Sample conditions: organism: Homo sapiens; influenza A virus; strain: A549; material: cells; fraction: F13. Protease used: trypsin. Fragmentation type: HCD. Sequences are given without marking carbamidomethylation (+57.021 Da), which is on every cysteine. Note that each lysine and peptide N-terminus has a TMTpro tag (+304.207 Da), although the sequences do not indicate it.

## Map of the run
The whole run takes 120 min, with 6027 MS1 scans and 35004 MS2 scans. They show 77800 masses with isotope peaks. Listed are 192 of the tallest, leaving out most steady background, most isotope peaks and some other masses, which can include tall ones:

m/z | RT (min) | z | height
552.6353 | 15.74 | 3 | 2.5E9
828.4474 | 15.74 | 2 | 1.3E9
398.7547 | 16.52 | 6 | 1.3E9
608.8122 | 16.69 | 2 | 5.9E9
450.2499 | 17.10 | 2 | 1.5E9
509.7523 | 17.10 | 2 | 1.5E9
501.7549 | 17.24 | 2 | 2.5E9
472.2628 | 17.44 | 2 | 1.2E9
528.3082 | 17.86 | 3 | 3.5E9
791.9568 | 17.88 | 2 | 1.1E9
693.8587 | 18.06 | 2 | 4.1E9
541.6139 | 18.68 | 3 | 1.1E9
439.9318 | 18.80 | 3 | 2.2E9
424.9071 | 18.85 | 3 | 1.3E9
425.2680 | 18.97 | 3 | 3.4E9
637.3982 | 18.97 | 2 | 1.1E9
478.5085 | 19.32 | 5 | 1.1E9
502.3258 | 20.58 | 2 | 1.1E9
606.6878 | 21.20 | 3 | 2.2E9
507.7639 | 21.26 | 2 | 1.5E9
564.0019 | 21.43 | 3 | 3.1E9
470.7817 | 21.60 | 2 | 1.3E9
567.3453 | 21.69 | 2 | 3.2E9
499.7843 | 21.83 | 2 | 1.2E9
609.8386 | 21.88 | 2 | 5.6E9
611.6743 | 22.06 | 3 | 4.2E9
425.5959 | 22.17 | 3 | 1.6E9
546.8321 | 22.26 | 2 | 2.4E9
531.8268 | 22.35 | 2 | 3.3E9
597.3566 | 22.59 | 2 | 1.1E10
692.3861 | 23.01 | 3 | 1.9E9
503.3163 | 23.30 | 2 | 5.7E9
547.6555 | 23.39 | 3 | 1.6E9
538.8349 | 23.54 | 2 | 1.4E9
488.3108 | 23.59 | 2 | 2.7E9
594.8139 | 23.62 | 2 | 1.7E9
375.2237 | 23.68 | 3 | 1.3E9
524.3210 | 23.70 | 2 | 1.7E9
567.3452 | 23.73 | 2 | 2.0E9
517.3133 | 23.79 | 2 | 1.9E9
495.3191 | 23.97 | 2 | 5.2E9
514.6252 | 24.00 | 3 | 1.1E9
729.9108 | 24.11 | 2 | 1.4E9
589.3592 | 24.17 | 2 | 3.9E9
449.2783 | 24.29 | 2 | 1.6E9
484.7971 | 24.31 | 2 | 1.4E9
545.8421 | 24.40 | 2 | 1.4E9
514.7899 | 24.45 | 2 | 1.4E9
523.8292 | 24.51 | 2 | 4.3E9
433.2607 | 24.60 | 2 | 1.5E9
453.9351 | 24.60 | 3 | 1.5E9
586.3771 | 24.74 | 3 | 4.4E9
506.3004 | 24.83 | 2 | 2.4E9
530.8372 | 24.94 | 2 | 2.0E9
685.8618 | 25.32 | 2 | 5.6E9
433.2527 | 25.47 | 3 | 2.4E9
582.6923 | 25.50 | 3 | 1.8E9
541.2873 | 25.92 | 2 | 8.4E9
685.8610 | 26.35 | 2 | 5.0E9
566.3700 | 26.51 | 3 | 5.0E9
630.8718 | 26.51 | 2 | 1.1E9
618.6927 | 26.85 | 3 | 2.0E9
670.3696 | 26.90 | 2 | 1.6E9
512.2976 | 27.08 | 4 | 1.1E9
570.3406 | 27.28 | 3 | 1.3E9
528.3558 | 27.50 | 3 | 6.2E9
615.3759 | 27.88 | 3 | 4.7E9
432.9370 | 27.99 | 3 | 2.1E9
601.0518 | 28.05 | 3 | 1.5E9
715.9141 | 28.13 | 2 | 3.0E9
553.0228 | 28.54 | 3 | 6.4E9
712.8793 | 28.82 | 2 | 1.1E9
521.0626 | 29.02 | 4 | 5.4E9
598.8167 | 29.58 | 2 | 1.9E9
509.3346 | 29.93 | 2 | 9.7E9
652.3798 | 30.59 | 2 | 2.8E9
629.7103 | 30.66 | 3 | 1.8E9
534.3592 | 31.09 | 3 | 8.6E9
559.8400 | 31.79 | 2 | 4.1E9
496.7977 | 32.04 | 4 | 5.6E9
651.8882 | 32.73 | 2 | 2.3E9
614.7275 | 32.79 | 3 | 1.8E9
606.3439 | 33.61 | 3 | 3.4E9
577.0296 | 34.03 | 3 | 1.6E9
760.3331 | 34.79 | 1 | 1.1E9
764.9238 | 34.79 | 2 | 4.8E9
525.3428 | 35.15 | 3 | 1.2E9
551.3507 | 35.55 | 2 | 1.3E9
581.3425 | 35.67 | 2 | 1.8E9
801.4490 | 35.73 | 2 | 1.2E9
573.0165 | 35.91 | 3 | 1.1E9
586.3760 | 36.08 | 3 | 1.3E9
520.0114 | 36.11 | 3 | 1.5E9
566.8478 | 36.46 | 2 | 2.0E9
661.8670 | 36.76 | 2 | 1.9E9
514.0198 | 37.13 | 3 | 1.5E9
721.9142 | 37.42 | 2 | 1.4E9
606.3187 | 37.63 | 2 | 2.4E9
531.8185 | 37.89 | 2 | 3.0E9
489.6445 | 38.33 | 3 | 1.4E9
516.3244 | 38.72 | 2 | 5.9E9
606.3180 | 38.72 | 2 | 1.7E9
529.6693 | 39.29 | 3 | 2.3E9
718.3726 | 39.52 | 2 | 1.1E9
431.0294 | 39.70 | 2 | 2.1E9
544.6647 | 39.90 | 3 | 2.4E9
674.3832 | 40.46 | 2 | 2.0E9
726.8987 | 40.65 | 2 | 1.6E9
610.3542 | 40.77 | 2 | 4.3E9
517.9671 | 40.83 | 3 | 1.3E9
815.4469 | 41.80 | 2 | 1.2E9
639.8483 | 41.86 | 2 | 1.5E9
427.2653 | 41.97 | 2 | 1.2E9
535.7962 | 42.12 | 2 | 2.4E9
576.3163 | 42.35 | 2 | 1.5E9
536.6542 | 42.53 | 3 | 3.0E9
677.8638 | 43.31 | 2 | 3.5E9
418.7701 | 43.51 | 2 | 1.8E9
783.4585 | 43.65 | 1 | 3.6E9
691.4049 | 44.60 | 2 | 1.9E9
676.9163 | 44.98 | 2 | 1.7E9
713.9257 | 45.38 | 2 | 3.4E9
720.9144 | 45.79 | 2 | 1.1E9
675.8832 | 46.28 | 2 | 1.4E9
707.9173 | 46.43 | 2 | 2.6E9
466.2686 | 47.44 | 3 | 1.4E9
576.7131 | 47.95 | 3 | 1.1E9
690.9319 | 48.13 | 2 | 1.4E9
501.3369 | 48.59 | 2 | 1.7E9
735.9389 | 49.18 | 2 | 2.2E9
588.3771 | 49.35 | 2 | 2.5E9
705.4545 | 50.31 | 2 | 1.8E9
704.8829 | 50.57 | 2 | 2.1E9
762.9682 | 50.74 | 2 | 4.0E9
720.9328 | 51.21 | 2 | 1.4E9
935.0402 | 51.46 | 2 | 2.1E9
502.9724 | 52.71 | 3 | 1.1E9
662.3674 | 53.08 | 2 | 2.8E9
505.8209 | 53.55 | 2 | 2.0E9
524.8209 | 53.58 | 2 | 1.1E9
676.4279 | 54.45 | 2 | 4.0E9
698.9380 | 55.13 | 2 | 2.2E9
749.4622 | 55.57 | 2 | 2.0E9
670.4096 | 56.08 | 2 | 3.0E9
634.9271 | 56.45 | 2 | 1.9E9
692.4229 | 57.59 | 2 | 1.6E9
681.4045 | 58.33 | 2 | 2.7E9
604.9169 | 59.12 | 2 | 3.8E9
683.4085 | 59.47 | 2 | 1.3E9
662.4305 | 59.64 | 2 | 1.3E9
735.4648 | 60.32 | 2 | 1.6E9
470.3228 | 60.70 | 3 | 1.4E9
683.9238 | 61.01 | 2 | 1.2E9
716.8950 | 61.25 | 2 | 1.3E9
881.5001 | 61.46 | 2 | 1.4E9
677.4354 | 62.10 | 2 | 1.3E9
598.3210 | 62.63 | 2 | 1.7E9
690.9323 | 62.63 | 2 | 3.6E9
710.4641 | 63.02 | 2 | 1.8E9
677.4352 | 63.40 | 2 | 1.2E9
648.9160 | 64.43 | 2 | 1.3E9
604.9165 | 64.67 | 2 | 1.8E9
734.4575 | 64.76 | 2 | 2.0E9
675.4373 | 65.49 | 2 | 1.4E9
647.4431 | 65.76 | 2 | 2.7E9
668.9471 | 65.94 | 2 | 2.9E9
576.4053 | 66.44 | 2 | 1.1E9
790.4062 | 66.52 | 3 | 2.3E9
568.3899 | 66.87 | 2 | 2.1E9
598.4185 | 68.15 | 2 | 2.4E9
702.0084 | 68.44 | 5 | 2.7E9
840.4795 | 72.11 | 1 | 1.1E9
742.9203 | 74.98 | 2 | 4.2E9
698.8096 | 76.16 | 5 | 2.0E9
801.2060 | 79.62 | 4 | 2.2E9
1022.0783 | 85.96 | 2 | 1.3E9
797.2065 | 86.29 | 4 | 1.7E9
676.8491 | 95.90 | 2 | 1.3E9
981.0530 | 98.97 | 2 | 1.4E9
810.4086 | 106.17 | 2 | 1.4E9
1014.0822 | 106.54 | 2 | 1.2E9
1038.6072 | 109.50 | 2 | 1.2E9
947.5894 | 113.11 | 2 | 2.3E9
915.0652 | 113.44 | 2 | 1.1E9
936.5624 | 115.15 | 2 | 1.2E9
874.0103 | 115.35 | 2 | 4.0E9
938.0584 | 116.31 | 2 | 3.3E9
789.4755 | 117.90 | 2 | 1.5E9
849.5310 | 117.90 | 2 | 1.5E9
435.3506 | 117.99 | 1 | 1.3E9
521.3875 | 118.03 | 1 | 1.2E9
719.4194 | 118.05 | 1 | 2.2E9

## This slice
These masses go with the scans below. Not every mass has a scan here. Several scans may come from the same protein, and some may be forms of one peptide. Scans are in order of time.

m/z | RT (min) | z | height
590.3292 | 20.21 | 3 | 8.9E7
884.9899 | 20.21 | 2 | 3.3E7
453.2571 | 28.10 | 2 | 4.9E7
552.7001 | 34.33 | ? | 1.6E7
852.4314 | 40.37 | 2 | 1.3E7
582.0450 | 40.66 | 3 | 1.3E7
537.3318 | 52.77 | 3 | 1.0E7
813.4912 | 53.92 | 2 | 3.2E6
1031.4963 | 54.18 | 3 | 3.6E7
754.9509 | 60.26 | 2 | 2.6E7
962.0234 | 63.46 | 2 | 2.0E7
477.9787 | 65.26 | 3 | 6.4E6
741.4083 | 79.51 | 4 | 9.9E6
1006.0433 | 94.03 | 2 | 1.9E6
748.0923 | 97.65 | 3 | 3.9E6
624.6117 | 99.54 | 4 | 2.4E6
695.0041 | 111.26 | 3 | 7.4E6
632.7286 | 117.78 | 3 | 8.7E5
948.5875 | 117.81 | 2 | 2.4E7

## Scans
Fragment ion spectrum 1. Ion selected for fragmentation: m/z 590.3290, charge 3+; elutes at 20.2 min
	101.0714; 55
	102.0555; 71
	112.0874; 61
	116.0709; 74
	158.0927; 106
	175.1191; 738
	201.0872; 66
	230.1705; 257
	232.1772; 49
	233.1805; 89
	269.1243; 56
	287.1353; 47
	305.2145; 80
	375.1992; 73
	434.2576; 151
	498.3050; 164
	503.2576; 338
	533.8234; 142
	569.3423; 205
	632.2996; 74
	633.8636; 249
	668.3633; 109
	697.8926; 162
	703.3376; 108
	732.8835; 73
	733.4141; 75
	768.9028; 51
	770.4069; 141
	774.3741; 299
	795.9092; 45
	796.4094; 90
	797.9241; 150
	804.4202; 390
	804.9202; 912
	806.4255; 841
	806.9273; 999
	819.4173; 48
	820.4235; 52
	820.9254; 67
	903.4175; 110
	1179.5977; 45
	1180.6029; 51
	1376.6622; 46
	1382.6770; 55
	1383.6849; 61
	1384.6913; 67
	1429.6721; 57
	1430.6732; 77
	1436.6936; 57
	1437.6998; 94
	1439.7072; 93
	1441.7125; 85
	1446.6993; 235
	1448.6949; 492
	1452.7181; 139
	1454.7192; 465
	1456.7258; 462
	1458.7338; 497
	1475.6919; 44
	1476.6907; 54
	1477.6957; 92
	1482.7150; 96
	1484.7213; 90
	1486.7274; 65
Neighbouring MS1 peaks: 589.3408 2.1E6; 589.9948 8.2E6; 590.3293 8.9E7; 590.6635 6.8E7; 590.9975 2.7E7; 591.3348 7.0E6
Annotation:
immonium Q 101.07
immonium E 102.06
immonium R-NH3 112.09
y1-NH3 158.09
y1 175.12
y2-NH3 287.14
cleaved tag 305.21
y3 375.20
b1 434.26
b3²⁺ 498.31
y4 503.26
b4²⁺ 533.82
b5²⁺ 569.34
y5 632.30
b6²⁺ 633.86
y9²⁺ 668.36
b7²⁺ 697.89
y6 703.34
b8²⁺ 733.41
y7 774.37
y8 903.42
Peptide call: EKEAAEQAER
Certainty: almost certain
Runners-up: none found

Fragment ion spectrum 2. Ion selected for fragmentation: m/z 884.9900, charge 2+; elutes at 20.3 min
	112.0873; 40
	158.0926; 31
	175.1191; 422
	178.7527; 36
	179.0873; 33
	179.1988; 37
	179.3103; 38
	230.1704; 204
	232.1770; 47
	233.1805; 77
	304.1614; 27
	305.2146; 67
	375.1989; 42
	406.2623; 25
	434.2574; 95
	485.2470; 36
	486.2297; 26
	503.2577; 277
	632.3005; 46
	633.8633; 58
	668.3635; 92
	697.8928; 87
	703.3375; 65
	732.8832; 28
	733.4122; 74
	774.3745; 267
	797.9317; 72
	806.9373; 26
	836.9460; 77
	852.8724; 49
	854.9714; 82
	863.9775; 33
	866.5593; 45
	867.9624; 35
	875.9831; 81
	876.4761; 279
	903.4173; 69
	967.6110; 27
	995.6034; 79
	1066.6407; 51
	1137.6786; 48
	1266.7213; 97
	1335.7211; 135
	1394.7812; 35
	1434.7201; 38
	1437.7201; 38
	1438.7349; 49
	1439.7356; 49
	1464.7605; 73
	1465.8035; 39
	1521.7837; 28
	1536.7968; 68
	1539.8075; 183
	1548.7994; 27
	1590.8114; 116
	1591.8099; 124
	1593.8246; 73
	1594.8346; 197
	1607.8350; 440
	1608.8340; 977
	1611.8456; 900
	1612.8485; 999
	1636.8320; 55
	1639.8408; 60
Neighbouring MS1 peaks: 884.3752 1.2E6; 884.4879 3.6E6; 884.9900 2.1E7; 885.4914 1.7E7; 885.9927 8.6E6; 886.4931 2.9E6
The same neutral mass as scan 1, at another charge and at about the same time. The peaks in common include scan 1's y1, y3, y4, y5, y6, y7, y8 and y9²⁺.
Annotation:
immonium R-NH3 112.09
y1-NH3 158.09
y1 175.12
y2 304.16
cleaved tag 305.21
y3 375.20
a1 406.26
b1 434.26
y4-H2O 485.25
y4-NH3 486.23
y4 503.26
y5 632.30
b6²⁺ 633.86
y9²⁺ 668.36
b7²⁺ 697.89
y6 703.34
b8²⁺ 733.41
y7 774.37
b9²⁺ 797.93
b2 866.56
prec-H2O²⁺ 875.98
prec-NH3²⁺ 876.48
y8 903.42
a3 967.61
b3 995.60
b4 1066.64
b5 1137.68
b6 1266.72
y9 1335.72
b7 1394.78
b8 1465.80
Peptide call: EKEAAEQAER
Certainty: almost certain
Runners-up: none found

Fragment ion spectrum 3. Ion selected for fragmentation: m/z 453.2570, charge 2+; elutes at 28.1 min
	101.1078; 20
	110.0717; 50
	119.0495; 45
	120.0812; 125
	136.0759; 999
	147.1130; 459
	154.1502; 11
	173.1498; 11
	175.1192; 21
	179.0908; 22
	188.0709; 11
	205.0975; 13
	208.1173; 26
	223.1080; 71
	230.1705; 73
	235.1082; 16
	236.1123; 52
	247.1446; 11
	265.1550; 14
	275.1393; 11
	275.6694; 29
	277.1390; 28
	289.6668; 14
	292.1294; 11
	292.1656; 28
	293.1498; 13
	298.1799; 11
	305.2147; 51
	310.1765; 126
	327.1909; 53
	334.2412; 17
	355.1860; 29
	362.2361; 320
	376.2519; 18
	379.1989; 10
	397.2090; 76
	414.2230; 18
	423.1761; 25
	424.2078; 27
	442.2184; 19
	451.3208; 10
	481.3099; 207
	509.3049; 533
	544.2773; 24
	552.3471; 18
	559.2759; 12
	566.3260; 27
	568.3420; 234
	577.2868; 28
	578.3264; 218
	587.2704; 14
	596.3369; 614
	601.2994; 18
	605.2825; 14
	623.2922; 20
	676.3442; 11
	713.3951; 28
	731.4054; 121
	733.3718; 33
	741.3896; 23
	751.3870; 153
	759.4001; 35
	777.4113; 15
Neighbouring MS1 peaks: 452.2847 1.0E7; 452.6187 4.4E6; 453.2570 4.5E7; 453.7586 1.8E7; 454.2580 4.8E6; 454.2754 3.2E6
Annotation: no assignments
Peptide call: no reliable match

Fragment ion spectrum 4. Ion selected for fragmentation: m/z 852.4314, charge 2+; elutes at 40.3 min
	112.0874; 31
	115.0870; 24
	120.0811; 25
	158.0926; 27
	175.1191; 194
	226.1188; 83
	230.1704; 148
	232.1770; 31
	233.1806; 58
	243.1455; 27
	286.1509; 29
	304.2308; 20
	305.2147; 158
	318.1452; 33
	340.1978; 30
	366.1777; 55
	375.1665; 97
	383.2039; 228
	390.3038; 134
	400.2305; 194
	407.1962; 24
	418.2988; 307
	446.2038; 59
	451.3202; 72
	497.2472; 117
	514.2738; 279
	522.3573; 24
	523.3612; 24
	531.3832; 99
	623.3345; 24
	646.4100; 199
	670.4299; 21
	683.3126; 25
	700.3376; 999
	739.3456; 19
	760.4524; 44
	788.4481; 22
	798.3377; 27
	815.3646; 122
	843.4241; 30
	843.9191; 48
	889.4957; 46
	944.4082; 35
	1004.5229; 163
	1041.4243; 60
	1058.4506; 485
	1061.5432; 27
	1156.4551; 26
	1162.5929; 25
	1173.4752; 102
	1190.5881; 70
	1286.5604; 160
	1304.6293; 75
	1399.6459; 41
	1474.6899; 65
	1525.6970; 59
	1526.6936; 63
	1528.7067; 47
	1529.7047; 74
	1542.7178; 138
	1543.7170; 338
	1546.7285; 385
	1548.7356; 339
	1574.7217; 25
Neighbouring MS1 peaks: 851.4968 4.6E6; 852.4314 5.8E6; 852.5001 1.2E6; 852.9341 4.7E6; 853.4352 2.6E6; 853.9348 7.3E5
Annotation:
immonium R-NH3 112.09
y1-NH3 158.09
y1 175.12
internal PQ 226.12
y2-NH3 286.15
cleaved tag 305.21
y3-NH3 383.20
a1 390.30
y3 400.23
b1 418.30
y4-NH3 497.25
y4 514.27
b2 531.38
b3 646.41
y6-NH3 683.31
y6 700.34
b4 760.45
y7-NH3 798.34
y7 815.36
prec-H2O²⁺ 843.42
prec-NH3²⁺ 843.92
b5 889.50
y8 944.41
b6 1004.52
y9-NH3 1041.42
y9 1058.45
b7 1061.54
y10-NH3 1156.46
a8 1162.59
y10 1173.48
b8 1190.59
y11 1286.56
b9 1304.63
Peptide call: LLDNEDGENPQR
Certainty: almost certain
Runners-up: none found

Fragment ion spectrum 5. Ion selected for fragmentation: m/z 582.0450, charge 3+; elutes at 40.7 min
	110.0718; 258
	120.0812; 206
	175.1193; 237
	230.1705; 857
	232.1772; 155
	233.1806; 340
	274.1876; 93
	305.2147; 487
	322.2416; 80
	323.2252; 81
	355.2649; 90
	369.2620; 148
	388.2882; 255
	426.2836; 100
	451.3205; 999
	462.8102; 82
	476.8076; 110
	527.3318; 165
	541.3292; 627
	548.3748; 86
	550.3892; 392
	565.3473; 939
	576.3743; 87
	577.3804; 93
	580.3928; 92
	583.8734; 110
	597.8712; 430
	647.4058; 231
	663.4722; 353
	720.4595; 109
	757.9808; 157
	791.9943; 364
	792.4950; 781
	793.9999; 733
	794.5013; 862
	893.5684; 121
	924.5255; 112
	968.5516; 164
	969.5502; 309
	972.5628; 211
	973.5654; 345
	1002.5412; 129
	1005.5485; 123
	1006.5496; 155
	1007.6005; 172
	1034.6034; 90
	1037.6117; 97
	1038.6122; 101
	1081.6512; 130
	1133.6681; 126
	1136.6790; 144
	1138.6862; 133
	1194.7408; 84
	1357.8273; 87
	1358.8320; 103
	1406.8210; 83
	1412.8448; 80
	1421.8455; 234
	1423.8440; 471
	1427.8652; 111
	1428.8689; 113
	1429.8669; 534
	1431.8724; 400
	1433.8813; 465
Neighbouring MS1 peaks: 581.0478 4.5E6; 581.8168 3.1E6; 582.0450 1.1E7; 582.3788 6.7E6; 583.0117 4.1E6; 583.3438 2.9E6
Annotation:
cleaved tag 305.21
b1²⁺ 369.26
b2²⁺ 426.28
y1 451.32
b3²⁺ 476.81
b4²⁺ 541.33
y2 550.39
prec-NH3³⁺ 576.37
b5²⁺ 597.87
b6²⁺ 647.41
y3 663.47
y5 893.57
y6 1007.60
b4 1081.65
b5 1194.74
Peptide call: KNTELVK
Certainty: almost certain
Runners-up: none found

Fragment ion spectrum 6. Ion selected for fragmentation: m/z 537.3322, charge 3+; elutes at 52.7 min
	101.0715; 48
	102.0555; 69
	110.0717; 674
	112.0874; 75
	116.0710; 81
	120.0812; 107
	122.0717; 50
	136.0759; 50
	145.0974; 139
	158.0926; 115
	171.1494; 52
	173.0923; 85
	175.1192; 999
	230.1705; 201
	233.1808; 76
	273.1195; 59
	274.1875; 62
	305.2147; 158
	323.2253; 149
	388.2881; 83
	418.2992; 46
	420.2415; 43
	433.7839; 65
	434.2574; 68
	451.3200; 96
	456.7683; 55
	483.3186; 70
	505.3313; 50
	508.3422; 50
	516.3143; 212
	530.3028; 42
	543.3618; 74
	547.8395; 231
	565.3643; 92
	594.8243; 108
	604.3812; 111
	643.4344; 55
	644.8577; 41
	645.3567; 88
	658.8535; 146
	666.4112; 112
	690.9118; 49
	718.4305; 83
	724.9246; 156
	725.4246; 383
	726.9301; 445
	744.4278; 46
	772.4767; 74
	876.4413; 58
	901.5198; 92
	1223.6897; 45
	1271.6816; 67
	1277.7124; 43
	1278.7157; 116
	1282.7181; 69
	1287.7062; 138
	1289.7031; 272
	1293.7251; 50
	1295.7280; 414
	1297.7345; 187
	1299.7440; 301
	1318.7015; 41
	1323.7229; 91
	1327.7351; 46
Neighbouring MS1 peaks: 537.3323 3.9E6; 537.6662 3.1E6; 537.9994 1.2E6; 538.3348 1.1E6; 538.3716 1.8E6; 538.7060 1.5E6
Annotation:
immonium E 102.06
immonium R-NH3 112.09
y1-NH3 158.09
y1 175.12
y2-NH3 273.12
cleaved tag 305.21
b2²⁺ 433.78
b1 434.26
b3²⁺ 483.32
y4 516.31
b4²⁺ 547.84
b5²⁺ 604.38
y5 645.36
b7²⁺ 718.43
y6 744.43
Peptide call: EKVELLDR
Certainty: almost certain
Runners-up: none found

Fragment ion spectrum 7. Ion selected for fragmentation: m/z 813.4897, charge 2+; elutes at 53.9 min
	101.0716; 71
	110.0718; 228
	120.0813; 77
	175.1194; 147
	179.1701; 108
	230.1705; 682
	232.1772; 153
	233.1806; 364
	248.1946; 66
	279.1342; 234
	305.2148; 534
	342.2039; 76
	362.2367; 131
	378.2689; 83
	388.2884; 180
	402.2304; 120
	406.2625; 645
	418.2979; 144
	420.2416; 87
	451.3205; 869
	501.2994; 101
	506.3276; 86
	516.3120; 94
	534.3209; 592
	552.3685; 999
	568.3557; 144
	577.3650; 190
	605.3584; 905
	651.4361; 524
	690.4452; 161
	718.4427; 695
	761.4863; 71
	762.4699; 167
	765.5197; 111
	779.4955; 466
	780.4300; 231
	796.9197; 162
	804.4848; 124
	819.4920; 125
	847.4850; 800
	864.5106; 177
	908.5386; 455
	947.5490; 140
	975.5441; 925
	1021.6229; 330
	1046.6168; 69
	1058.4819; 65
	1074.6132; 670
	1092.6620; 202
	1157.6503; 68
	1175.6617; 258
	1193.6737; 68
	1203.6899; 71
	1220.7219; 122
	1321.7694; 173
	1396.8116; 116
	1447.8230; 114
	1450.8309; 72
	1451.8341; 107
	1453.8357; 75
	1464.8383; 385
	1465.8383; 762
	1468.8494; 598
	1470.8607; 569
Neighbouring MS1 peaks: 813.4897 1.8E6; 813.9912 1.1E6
Annotation:
immonium Q 101.07
cleaved tag 305.21
a1 378.27
b1 406.26
y1 451.32
a2 506.33
b2-H2O 516.31
b2 534.32
y2 552.37
a3 577.37
b3 605.36
y3 651.44
a4 690.45
b4 718.44
y4-H2O 761.49
y4-NH3 762.47
y4 779.50
prec-H2O²⁺ 804.48
a5 819.49
b5 847.49
y5 908.54
a6 947.55
b6 975.54
y6 1021.62
a7 1046.62
b7 1074.61
y7 1092.66
b8-H2O 1157.65
b8 1175.66
y8-NH3 1203.69
y8 1220.72
Peptide call: TQALEQVTK
Certainty: almost certain
Runners-up: none found

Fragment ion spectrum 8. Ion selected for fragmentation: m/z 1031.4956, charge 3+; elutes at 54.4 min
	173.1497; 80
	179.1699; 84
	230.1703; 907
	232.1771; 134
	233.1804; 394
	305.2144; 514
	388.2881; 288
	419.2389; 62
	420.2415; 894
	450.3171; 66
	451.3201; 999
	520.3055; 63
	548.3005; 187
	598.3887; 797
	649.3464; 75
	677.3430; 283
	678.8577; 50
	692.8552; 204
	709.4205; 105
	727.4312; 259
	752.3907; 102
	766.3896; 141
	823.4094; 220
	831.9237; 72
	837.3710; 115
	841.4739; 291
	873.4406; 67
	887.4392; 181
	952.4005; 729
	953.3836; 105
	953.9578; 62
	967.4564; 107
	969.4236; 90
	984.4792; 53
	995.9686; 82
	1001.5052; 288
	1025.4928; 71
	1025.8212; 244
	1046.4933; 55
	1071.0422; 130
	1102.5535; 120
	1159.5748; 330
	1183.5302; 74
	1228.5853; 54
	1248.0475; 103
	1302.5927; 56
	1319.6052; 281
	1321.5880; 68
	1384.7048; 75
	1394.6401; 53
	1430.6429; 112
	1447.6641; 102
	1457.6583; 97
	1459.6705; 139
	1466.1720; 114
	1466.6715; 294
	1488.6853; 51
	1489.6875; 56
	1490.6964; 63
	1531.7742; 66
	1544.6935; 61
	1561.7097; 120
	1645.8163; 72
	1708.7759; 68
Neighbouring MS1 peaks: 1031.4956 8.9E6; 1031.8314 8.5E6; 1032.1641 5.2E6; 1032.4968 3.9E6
Annotation:
cleaved tag 305.21
b1 420.24
y1 451.32
a2 520.31
b2 548.30
y2 598.39
a3 649.35
b3 677.34
b6²⁺ 692.86
y3-H2O 709.42
y3 727.43
b7²⁺ 766.39
b8²⁺ 823.41
b4 837.37
y4 841.47
b9²⁺ 887.44
b5 952.40
b10²⁺ 967.46
y5-NH3 984.48
b11²⁺ 995.97
y5 1001.51
prec-H2O³⁺ 1025.49
prec-NH3³⁺ 1025.82
b12²⁺ 1046.49
y12²⁺ 1071.04
y6 1102.55
y7 1159.57
b14²⁺ 1183.53
b15²⁺ 1248.05
y8 1319.61
b16²⁺ 1321.59
b6 1384.70
y9-NH3 1430.64
y9 1447.66
b7 1531.77
y10-NH3 1544.69
y10 1561.71
b8 1645.82
y11 1708.78
Peptide call: DQECDKFNQCGTCNEFK
Certainty: almost certain
Runners-up: none found

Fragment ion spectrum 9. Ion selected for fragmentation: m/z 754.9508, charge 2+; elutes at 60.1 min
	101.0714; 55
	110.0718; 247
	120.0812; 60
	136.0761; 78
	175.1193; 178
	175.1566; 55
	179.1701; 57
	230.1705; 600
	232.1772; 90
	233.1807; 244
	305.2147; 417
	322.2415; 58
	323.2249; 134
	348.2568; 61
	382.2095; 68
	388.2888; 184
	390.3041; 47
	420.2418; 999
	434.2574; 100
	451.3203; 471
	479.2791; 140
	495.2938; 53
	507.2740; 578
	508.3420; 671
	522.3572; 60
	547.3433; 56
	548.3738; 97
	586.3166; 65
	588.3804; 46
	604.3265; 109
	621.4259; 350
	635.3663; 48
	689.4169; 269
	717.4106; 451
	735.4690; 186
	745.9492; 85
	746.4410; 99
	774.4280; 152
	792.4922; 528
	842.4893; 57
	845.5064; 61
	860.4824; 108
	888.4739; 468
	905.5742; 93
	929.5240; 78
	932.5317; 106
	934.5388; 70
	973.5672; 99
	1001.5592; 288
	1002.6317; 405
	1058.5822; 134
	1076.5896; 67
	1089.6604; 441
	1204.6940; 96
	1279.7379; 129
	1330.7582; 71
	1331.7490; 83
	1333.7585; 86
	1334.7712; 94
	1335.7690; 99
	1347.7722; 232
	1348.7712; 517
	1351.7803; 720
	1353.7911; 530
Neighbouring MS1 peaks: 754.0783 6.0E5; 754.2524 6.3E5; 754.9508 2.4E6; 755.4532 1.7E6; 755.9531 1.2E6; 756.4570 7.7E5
Annotation:
cleaved tag 305.21
internal PIGN 382.21
b1 420.24
y1 451.32
a2 479.28
internal PIGNL 495.29
b2 507.27
y2 508.34
b3-H2O 586.32
b3 604.33
y3 621.43
a4 689.42
b4 717.41
y4 735.47
prec-H2O²⁺ 745.95
prec-NH3²⁺ 746.44
b5 774.43
y5 792.49
a6 860.48
b6 888.47
y6 905.57
a7 973.57
b7 1001.56
y7 1002.63
b8 1058.58
y8 1089.66
Peptide call: DSPIGNLGK
Certainty: almost certain
Runners-up: none found

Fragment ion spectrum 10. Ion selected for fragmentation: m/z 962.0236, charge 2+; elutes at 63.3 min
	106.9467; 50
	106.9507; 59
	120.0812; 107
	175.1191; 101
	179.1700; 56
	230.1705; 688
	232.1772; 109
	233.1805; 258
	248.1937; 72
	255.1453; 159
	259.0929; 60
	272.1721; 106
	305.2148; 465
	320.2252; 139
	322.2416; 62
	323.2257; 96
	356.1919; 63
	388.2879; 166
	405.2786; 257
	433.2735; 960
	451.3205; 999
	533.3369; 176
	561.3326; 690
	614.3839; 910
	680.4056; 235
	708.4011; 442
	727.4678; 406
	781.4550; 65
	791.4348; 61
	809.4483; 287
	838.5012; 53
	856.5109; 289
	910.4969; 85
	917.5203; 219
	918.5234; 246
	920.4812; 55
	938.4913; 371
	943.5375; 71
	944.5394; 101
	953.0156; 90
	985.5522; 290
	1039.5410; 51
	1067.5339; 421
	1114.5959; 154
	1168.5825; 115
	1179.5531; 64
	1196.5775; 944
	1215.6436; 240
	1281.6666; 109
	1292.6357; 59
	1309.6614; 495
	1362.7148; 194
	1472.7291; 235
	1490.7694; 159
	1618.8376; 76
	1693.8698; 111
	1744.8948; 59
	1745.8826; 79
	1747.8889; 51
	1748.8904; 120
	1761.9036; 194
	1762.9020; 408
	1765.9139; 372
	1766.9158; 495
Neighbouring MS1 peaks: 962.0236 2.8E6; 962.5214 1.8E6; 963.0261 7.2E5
Annotation:
immonium F 120.08
internal EE 259.09
cleaved tag 305.21
a1 405.28
b1 433.27
y1 451.32
a2 533.34
b2 561.33
y2 614.38
a3 680.41
b3 708.40
y3 727.47
a4 781.46
b4-H2O 791.43
b4 809.45
y4-H2O 838.50
y4 856.51
a5 910.50
b5-H2O 920.48
b5 938.49
prec-H2O²⁺ 953.02
y5 985.55
a6 1039.54
b6 1067.53
y6 1114.60
a7 1168.58
b7-NH3 1179.55
b7 1196.58
y7 1215.64
a8 1281.67
b8-NH3 1292.64
b8 1309.66
y8 1362.71
b9 1472.73
y9 1490.77
Peptide call: QQFTEEEIYK
Certainty: almost certain
Runners-up: none found

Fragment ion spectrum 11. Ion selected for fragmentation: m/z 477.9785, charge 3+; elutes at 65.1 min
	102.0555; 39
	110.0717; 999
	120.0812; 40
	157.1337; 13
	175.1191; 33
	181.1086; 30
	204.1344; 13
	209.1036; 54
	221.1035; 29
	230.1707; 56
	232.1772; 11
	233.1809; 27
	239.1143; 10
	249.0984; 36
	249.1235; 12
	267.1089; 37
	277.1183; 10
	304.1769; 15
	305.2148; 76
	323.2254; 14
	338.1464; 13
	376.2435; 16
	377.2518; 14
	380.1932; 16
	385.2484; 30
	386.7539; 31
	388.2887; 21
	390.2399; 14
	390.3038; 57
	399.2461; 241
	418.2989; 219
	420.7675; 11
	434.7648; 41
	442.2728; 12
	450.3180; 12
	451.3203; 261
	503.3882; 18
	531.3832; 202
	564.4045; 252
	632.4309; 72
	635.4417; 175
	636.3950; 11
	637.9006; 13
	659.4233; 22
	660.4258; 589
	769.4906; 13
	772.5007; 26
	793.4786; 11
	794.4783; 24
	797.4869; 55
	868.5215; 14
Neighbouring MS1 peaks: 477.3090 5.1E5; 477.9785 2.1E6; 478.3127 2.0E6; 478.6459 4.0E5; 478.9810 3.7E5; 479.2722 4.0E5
Annotation:
immonium E 102.06
immonium H 110.07
internal HA-CO 181.11
internal HA 209.10
internal EH-CO 239.11
internal EH-H2O 249.10
internal EH 267.11
cleaved tag 305.21
internal EHA 338.15
internal LEH 380.19
y4²⁺ 386.75
b4-H2O²⁺ 390.24
a1 390.30
b4²⁺ 399.25
b1 418.30
b5²⁺ 434.76
y5-H2O²⁺ 442.27
y1 451.32
a2 503.39
b2 531.38
y2 564.40
a3 632.43
y3 635.44
b3 660.43
a4 769.49
y4 772.50
b4 797.49
b5 868.52
Peptide call: LLEHALK
Certainty: almost certain
Runners-up: none found

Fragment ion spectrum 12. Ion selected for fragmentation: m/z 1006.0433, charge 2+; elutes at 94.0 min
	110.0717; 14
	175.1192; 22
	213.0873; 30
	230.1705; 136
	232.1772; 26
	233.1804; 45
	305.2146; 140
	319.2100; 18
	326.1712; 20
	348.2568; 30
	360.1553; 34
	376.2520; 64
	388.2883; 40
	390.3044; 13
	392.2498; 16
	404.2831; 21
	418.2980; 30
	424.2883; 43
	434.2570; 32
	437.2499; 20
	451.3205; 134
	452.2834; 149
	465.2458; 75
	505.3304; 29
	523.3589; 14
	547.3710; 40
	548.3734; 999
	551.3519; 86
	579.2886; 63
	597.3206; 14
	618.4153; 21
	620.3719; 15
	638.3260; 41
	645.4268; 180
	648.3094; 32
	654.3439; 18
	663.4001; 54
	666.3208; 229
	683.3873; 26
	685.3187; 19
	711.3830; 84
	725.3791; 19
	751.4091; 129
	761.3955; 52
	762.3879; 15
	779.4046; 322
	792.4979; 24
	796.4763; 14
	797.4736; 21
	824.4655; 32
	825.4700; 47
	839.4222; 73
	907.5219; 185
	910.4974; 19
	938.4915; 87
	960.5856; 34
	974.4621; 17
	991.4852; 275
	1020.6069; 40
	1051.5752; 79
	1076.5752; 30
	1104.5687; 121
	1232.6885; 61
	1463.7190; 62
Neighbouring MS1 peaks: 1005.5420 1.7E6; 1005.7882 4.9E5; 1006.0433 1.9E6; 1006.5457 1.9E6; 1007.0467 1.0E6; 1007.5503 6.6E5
Annotation:
internal PD 213.09
cleaved tag 305.21
internal LPD 326.17
internal PFD 360.16
a1 437.25
y1 451.32
b1 465.25
y2 548.37
b2 579.29
a3 638.33
b3-H2O 648.31
y3 663.40
b3 666.32
internal PDIPFD 685.32
a4 751.41
b4-H2O 761.40
b4 779.40
y5 907.52
b6-NH3 974.46
b6 991.49
y6 1020.61
a7 1076.58
b7 1104.57
y8 1232.69
b10 1463.72
Peptide call: CNSLPDIPFDPK
Certainty: almost certain
Runners-up: none found

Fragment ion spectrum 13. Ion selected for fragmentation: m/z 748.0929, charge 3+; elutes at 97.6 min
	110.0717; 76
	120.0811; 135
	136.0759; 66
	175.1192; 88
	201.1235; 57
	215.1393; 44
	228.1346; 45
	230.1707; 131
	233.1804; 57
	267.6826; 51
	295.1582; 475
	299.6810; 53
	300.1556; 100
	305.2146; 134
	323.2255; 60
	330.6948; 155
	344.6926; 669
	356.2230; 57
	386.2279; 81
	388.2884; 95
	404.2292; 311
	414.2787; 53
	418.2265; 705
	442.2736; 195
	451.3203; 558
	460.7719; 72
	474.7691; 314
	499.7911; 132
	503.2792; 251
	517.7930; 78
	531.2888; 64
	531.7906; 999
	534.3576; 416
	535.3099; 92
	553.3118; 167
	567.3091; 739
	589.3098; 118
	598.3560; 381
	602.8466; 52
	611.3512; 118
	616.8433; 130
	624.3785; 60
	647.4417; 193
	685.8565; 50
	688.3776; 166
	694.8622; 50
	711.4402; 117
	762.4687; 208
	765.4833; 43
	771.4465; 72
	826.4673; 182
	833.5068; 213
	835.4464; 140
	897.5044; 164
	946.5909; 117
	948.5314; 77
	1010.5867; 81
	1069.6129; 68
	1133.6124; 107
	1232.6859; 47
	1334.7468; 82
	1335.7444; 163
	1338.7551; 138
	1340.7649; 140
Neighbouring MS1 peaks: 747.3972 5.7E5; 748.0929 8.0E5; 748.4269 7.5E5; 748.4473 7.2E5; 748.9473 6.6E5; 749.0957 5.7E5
Annotation:
immonium H 110.07
immonium F 120.08
internal LGG 228.13
y2-CH4SO²⁺ 267.68
b2²⁺ 295.16
y2²⁺ 299.68
internal LAD 300.16
cleaved tag 305.21
b3²⁺ 344.69
y3²⁺ 356.22
a1 414.28
b4²⁺ 418.23
b1 442.27
y1 451.32
b5²⁺ 474.77
b6²⁺ 503.28
b7²⁺ 531.79
y2-CH4SO 534.36
b8²⁺ 567.31
b2 589.31
y2 598.36
b9²⁺ 616.84
b3-CH4SO 624.38
y3-CH4SO 647.44
b3 688.38
y3 711.44
y4-CH4SO 762.47
b4-CH4SO 771.45
y4 826.47
y5-CH4SO 833.51
b4 835.45
y5 897.50
y6-CH4SO 946.59
b5 948.53
y6 1010.59
b8-CH4SO 1069.61
b8 1133.61
b9 1232.69
Peptide call: HM(+15.99)VFLGGAVLADIM(+15.99)K
Certainty: almost certain
Runners-up: none found

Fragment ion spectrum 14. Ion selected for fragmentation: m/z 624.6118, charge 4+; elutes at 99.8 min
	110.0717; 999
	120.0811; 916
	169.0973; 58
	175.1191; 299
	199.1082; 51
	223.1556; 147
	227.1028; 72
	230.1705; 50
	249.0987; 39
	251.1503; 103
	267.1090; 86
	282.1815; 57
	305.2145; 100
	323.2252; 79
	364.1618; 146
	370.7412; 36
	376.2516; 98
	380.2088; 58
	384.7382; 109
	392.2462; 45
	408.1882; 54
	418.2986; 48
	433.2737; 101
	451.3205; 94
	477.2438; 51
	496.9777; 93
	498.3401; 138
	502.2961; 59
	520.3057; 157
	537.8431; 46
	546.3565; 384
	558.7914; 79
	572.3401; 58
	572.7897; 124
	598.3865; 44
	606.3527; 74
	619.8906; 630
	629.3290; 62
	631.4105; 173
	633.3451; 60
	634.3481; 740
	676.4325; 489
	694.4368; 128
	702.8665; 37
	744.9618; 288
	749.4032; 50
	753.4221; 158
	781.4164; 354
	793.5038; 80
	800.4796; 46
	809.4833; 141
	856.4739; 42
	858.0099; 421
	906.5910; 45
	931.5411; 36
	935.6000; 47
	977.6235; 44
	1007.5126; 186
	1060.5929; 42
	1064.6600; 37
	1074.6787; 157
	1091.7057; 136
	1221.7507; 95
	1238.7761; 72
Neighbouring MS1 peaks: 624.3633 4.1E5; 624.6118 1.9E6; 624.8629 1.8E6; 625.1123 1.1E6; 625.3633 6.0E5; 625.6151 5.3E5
Annotation:
immonium H 110.07
immonium F 120.08
internal PA 169.10
y1 175.12
internal PE-CO 199.11
internal HI-CO 223.16
internal PE 227.10
internal EH-H2O 249.10
internal HI 251.15
internal EH 267.11
internal PAL 282.18
cleaved tag 305.21
internal PEH 364.16
b1 376.25
b2 433.27
internal PEHI 477.24
y13³⁺ 496.98
y4 498.34
b3-H2O 502.30
b3 520.31
y10-NH3²⁺ 537.84
y10²⁺ 546.36
y15³⁺ 572.34
b8²⁺ 572.79
a4 606.35
y11²⁺ 619.89
b9²⁺ 629.33
b4 634.35
y12²⁺ 676.43
y6-NH3 694.44
b10²⁺ 702.87
y13²⁺ 744.96
a5 753.42
b5 781.42
y7-NH3 793.50
y14-H2O²⁺ 800.48
y14²⁺ 809.48
y15²⁺ 858.01
y8-NH3 906.59
y16²⁺ 931.54
y9-NH3 977.62
b7 1007.51
y19²⁺ 1060.59
y10-NH3 1074.68
y10 1091.71
y11-NH3 1221.75
y11 1238.78
Peptide call: AGSNFPEHIFPALVGRPIIR
Certainty: almost certain
Runners-up: none found

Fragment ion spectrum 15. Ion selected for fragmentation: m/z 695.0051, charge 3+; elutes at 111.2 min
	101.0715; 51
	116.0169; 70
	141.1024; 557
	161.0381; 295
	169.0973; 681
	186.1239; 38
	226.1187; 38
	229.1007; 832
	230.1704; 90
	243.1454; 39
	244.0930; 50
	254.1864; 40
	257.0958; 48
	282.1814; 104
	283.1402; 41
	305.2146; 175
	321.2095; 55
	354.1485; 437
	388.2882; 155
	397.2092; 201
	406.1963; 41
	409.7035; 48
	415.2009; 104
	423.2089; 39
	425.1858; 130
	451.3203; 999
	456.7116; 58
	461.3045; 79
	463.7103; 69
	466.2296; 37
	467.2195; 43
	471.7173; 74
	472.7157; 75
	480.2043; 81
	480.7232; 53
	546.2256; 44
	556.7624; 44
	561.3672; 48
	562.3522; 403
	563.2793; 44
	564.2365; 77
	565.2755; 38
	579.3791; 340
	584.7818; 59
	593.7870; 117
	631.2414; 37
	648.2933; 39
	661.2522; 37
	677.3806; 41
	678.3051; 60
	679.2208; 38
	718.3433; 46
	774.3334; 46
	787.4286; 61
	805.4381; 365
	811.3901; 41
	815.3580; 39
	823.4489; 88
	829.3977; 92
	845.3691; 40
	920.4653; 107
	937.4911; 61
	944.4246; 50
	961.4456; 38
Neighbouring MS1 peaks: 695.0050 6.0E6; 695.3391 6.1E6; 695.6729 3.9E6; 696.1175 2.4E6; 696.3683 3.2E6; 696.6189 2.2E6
Annotation: no assignments
Peptide call: unassigned

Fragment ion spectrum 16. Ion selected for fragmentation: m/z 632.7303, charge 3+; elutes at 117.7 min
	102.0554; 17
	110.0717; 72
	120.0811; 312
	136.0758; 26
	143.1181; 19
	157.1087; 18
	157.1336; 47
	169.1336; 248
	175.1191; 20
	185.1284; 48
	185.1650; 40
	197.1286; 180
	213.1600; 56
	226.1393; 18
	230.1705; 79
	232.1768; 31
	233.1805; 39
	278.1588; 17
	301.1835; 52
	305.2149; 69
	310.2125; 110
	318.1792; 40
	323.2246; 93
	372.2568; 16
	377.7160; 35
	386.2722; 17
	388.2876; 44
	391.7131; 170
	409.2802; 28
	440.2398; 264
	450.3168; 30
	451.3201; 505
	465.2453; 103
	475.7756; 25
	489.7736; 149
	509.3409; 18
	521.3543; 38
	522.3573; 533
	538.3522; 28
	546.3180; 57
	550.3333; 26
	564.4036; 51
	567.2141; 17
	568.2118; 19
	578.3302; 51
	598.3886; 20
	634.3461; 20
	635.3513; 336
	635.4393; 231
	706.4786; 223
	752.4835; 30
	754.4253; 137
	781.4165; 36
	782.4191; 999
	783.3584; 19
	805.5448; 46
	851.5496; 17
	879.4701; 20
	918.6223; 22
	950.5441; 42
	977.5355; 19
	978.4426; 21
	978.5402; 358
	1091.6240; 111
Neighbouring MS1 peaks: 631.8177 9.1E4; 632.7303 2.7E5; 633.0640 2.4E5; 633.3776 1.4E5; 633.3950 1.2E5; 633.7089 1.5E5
Annotation:
immonium F 120.08
internal AL-CO 157.13
internal PV-CO 169.13
internal AL 185.13
internal VL-CO 185.17
internal PV 197.13
internal VL 213.16
cleaved tag 305.21
internal PVL 310.21
internal IGF 318.18
internal PVLV 409.28
y1 451.32
b1 465.25
y2 522.36
a2 550.33
b2 578.33
b3 635.35
y3 635.44
y4 706.48
a4 754.43
b4 782.42
y5 805.54
b5 879.47
y6 918.62
a6 950.54
b6 978.54
b7 1091.62
Peptide call: CIGFPVLVALAK
Certainty: almost certain
Runners-up: none found

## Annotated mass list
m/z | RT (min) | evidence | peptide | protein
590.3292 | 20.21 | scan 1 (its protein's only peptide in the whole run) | EKEAAEQAER | SMARCE1 (rests on one peptide)
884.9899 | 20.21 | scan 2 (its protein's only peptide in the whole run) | EKEAAEQAER | SMARCE1 (rests on one peptide)
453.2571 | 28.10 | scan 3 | not assigned | -
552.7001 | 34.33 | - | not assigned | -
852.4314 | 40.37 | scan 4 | LLDNEDGENPQR | MED12
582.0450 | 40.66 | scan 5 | KNTELVK | VCPIP1
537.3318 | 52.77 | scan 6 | EKVELLDR | MTCL1
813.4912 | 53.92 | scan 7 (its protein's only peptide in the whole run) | TQALEQVTK | ITPKC (rests on one peptide)
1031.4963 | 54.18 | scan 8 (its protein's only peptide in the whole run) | DQECDKFNQCGTCNEFK | CTSZ (rests on one peptide)
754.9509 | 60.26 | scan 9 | DSPIGNLGK | MTCL1
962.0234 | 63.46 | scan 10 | QQFTEEEIYK | PAF1
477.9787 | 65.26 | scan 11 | LLEHALK | MTCL1
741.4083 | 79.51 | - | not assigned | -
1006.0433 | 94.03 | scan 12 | CNSLPDIPFDPK | PAF1
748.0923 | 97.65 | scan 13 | HM(+15.99)VFLGGAVLADIM(+15.99)K | ACTR2
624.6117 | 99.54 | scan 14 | AGSNFPEHIFPALVGRPIIR | ACTR2
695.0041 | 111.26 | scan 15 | not assigned | -
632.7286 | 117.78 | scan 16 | CIGFPVLVALAK | HM13
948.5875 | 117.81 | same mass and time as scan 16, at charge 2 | CIGFPVLVALAK | HM13

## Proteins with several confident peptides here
- Scans 6, 9 and 11: 3 peptides of Microtubule cross-linking factor 1 (MTCL1, Q9Y4B5). These scans cover residues 922-930, 1244-1251 and 1857-1863 of its 1905 residues.
- Scans 10 and 12: 2 peptides of RNA polymerase II-associated factor 1 homolog (PAF1, Q8N7H5). These scans cover residues 36-47 and 161-170 of its 531 residues.
- Scans 13 and 14: 2 peptides of Actin-related protein 2 (ACTR2, P61160). These scans cover residues 23-42 and 352-366 of its 394 residues.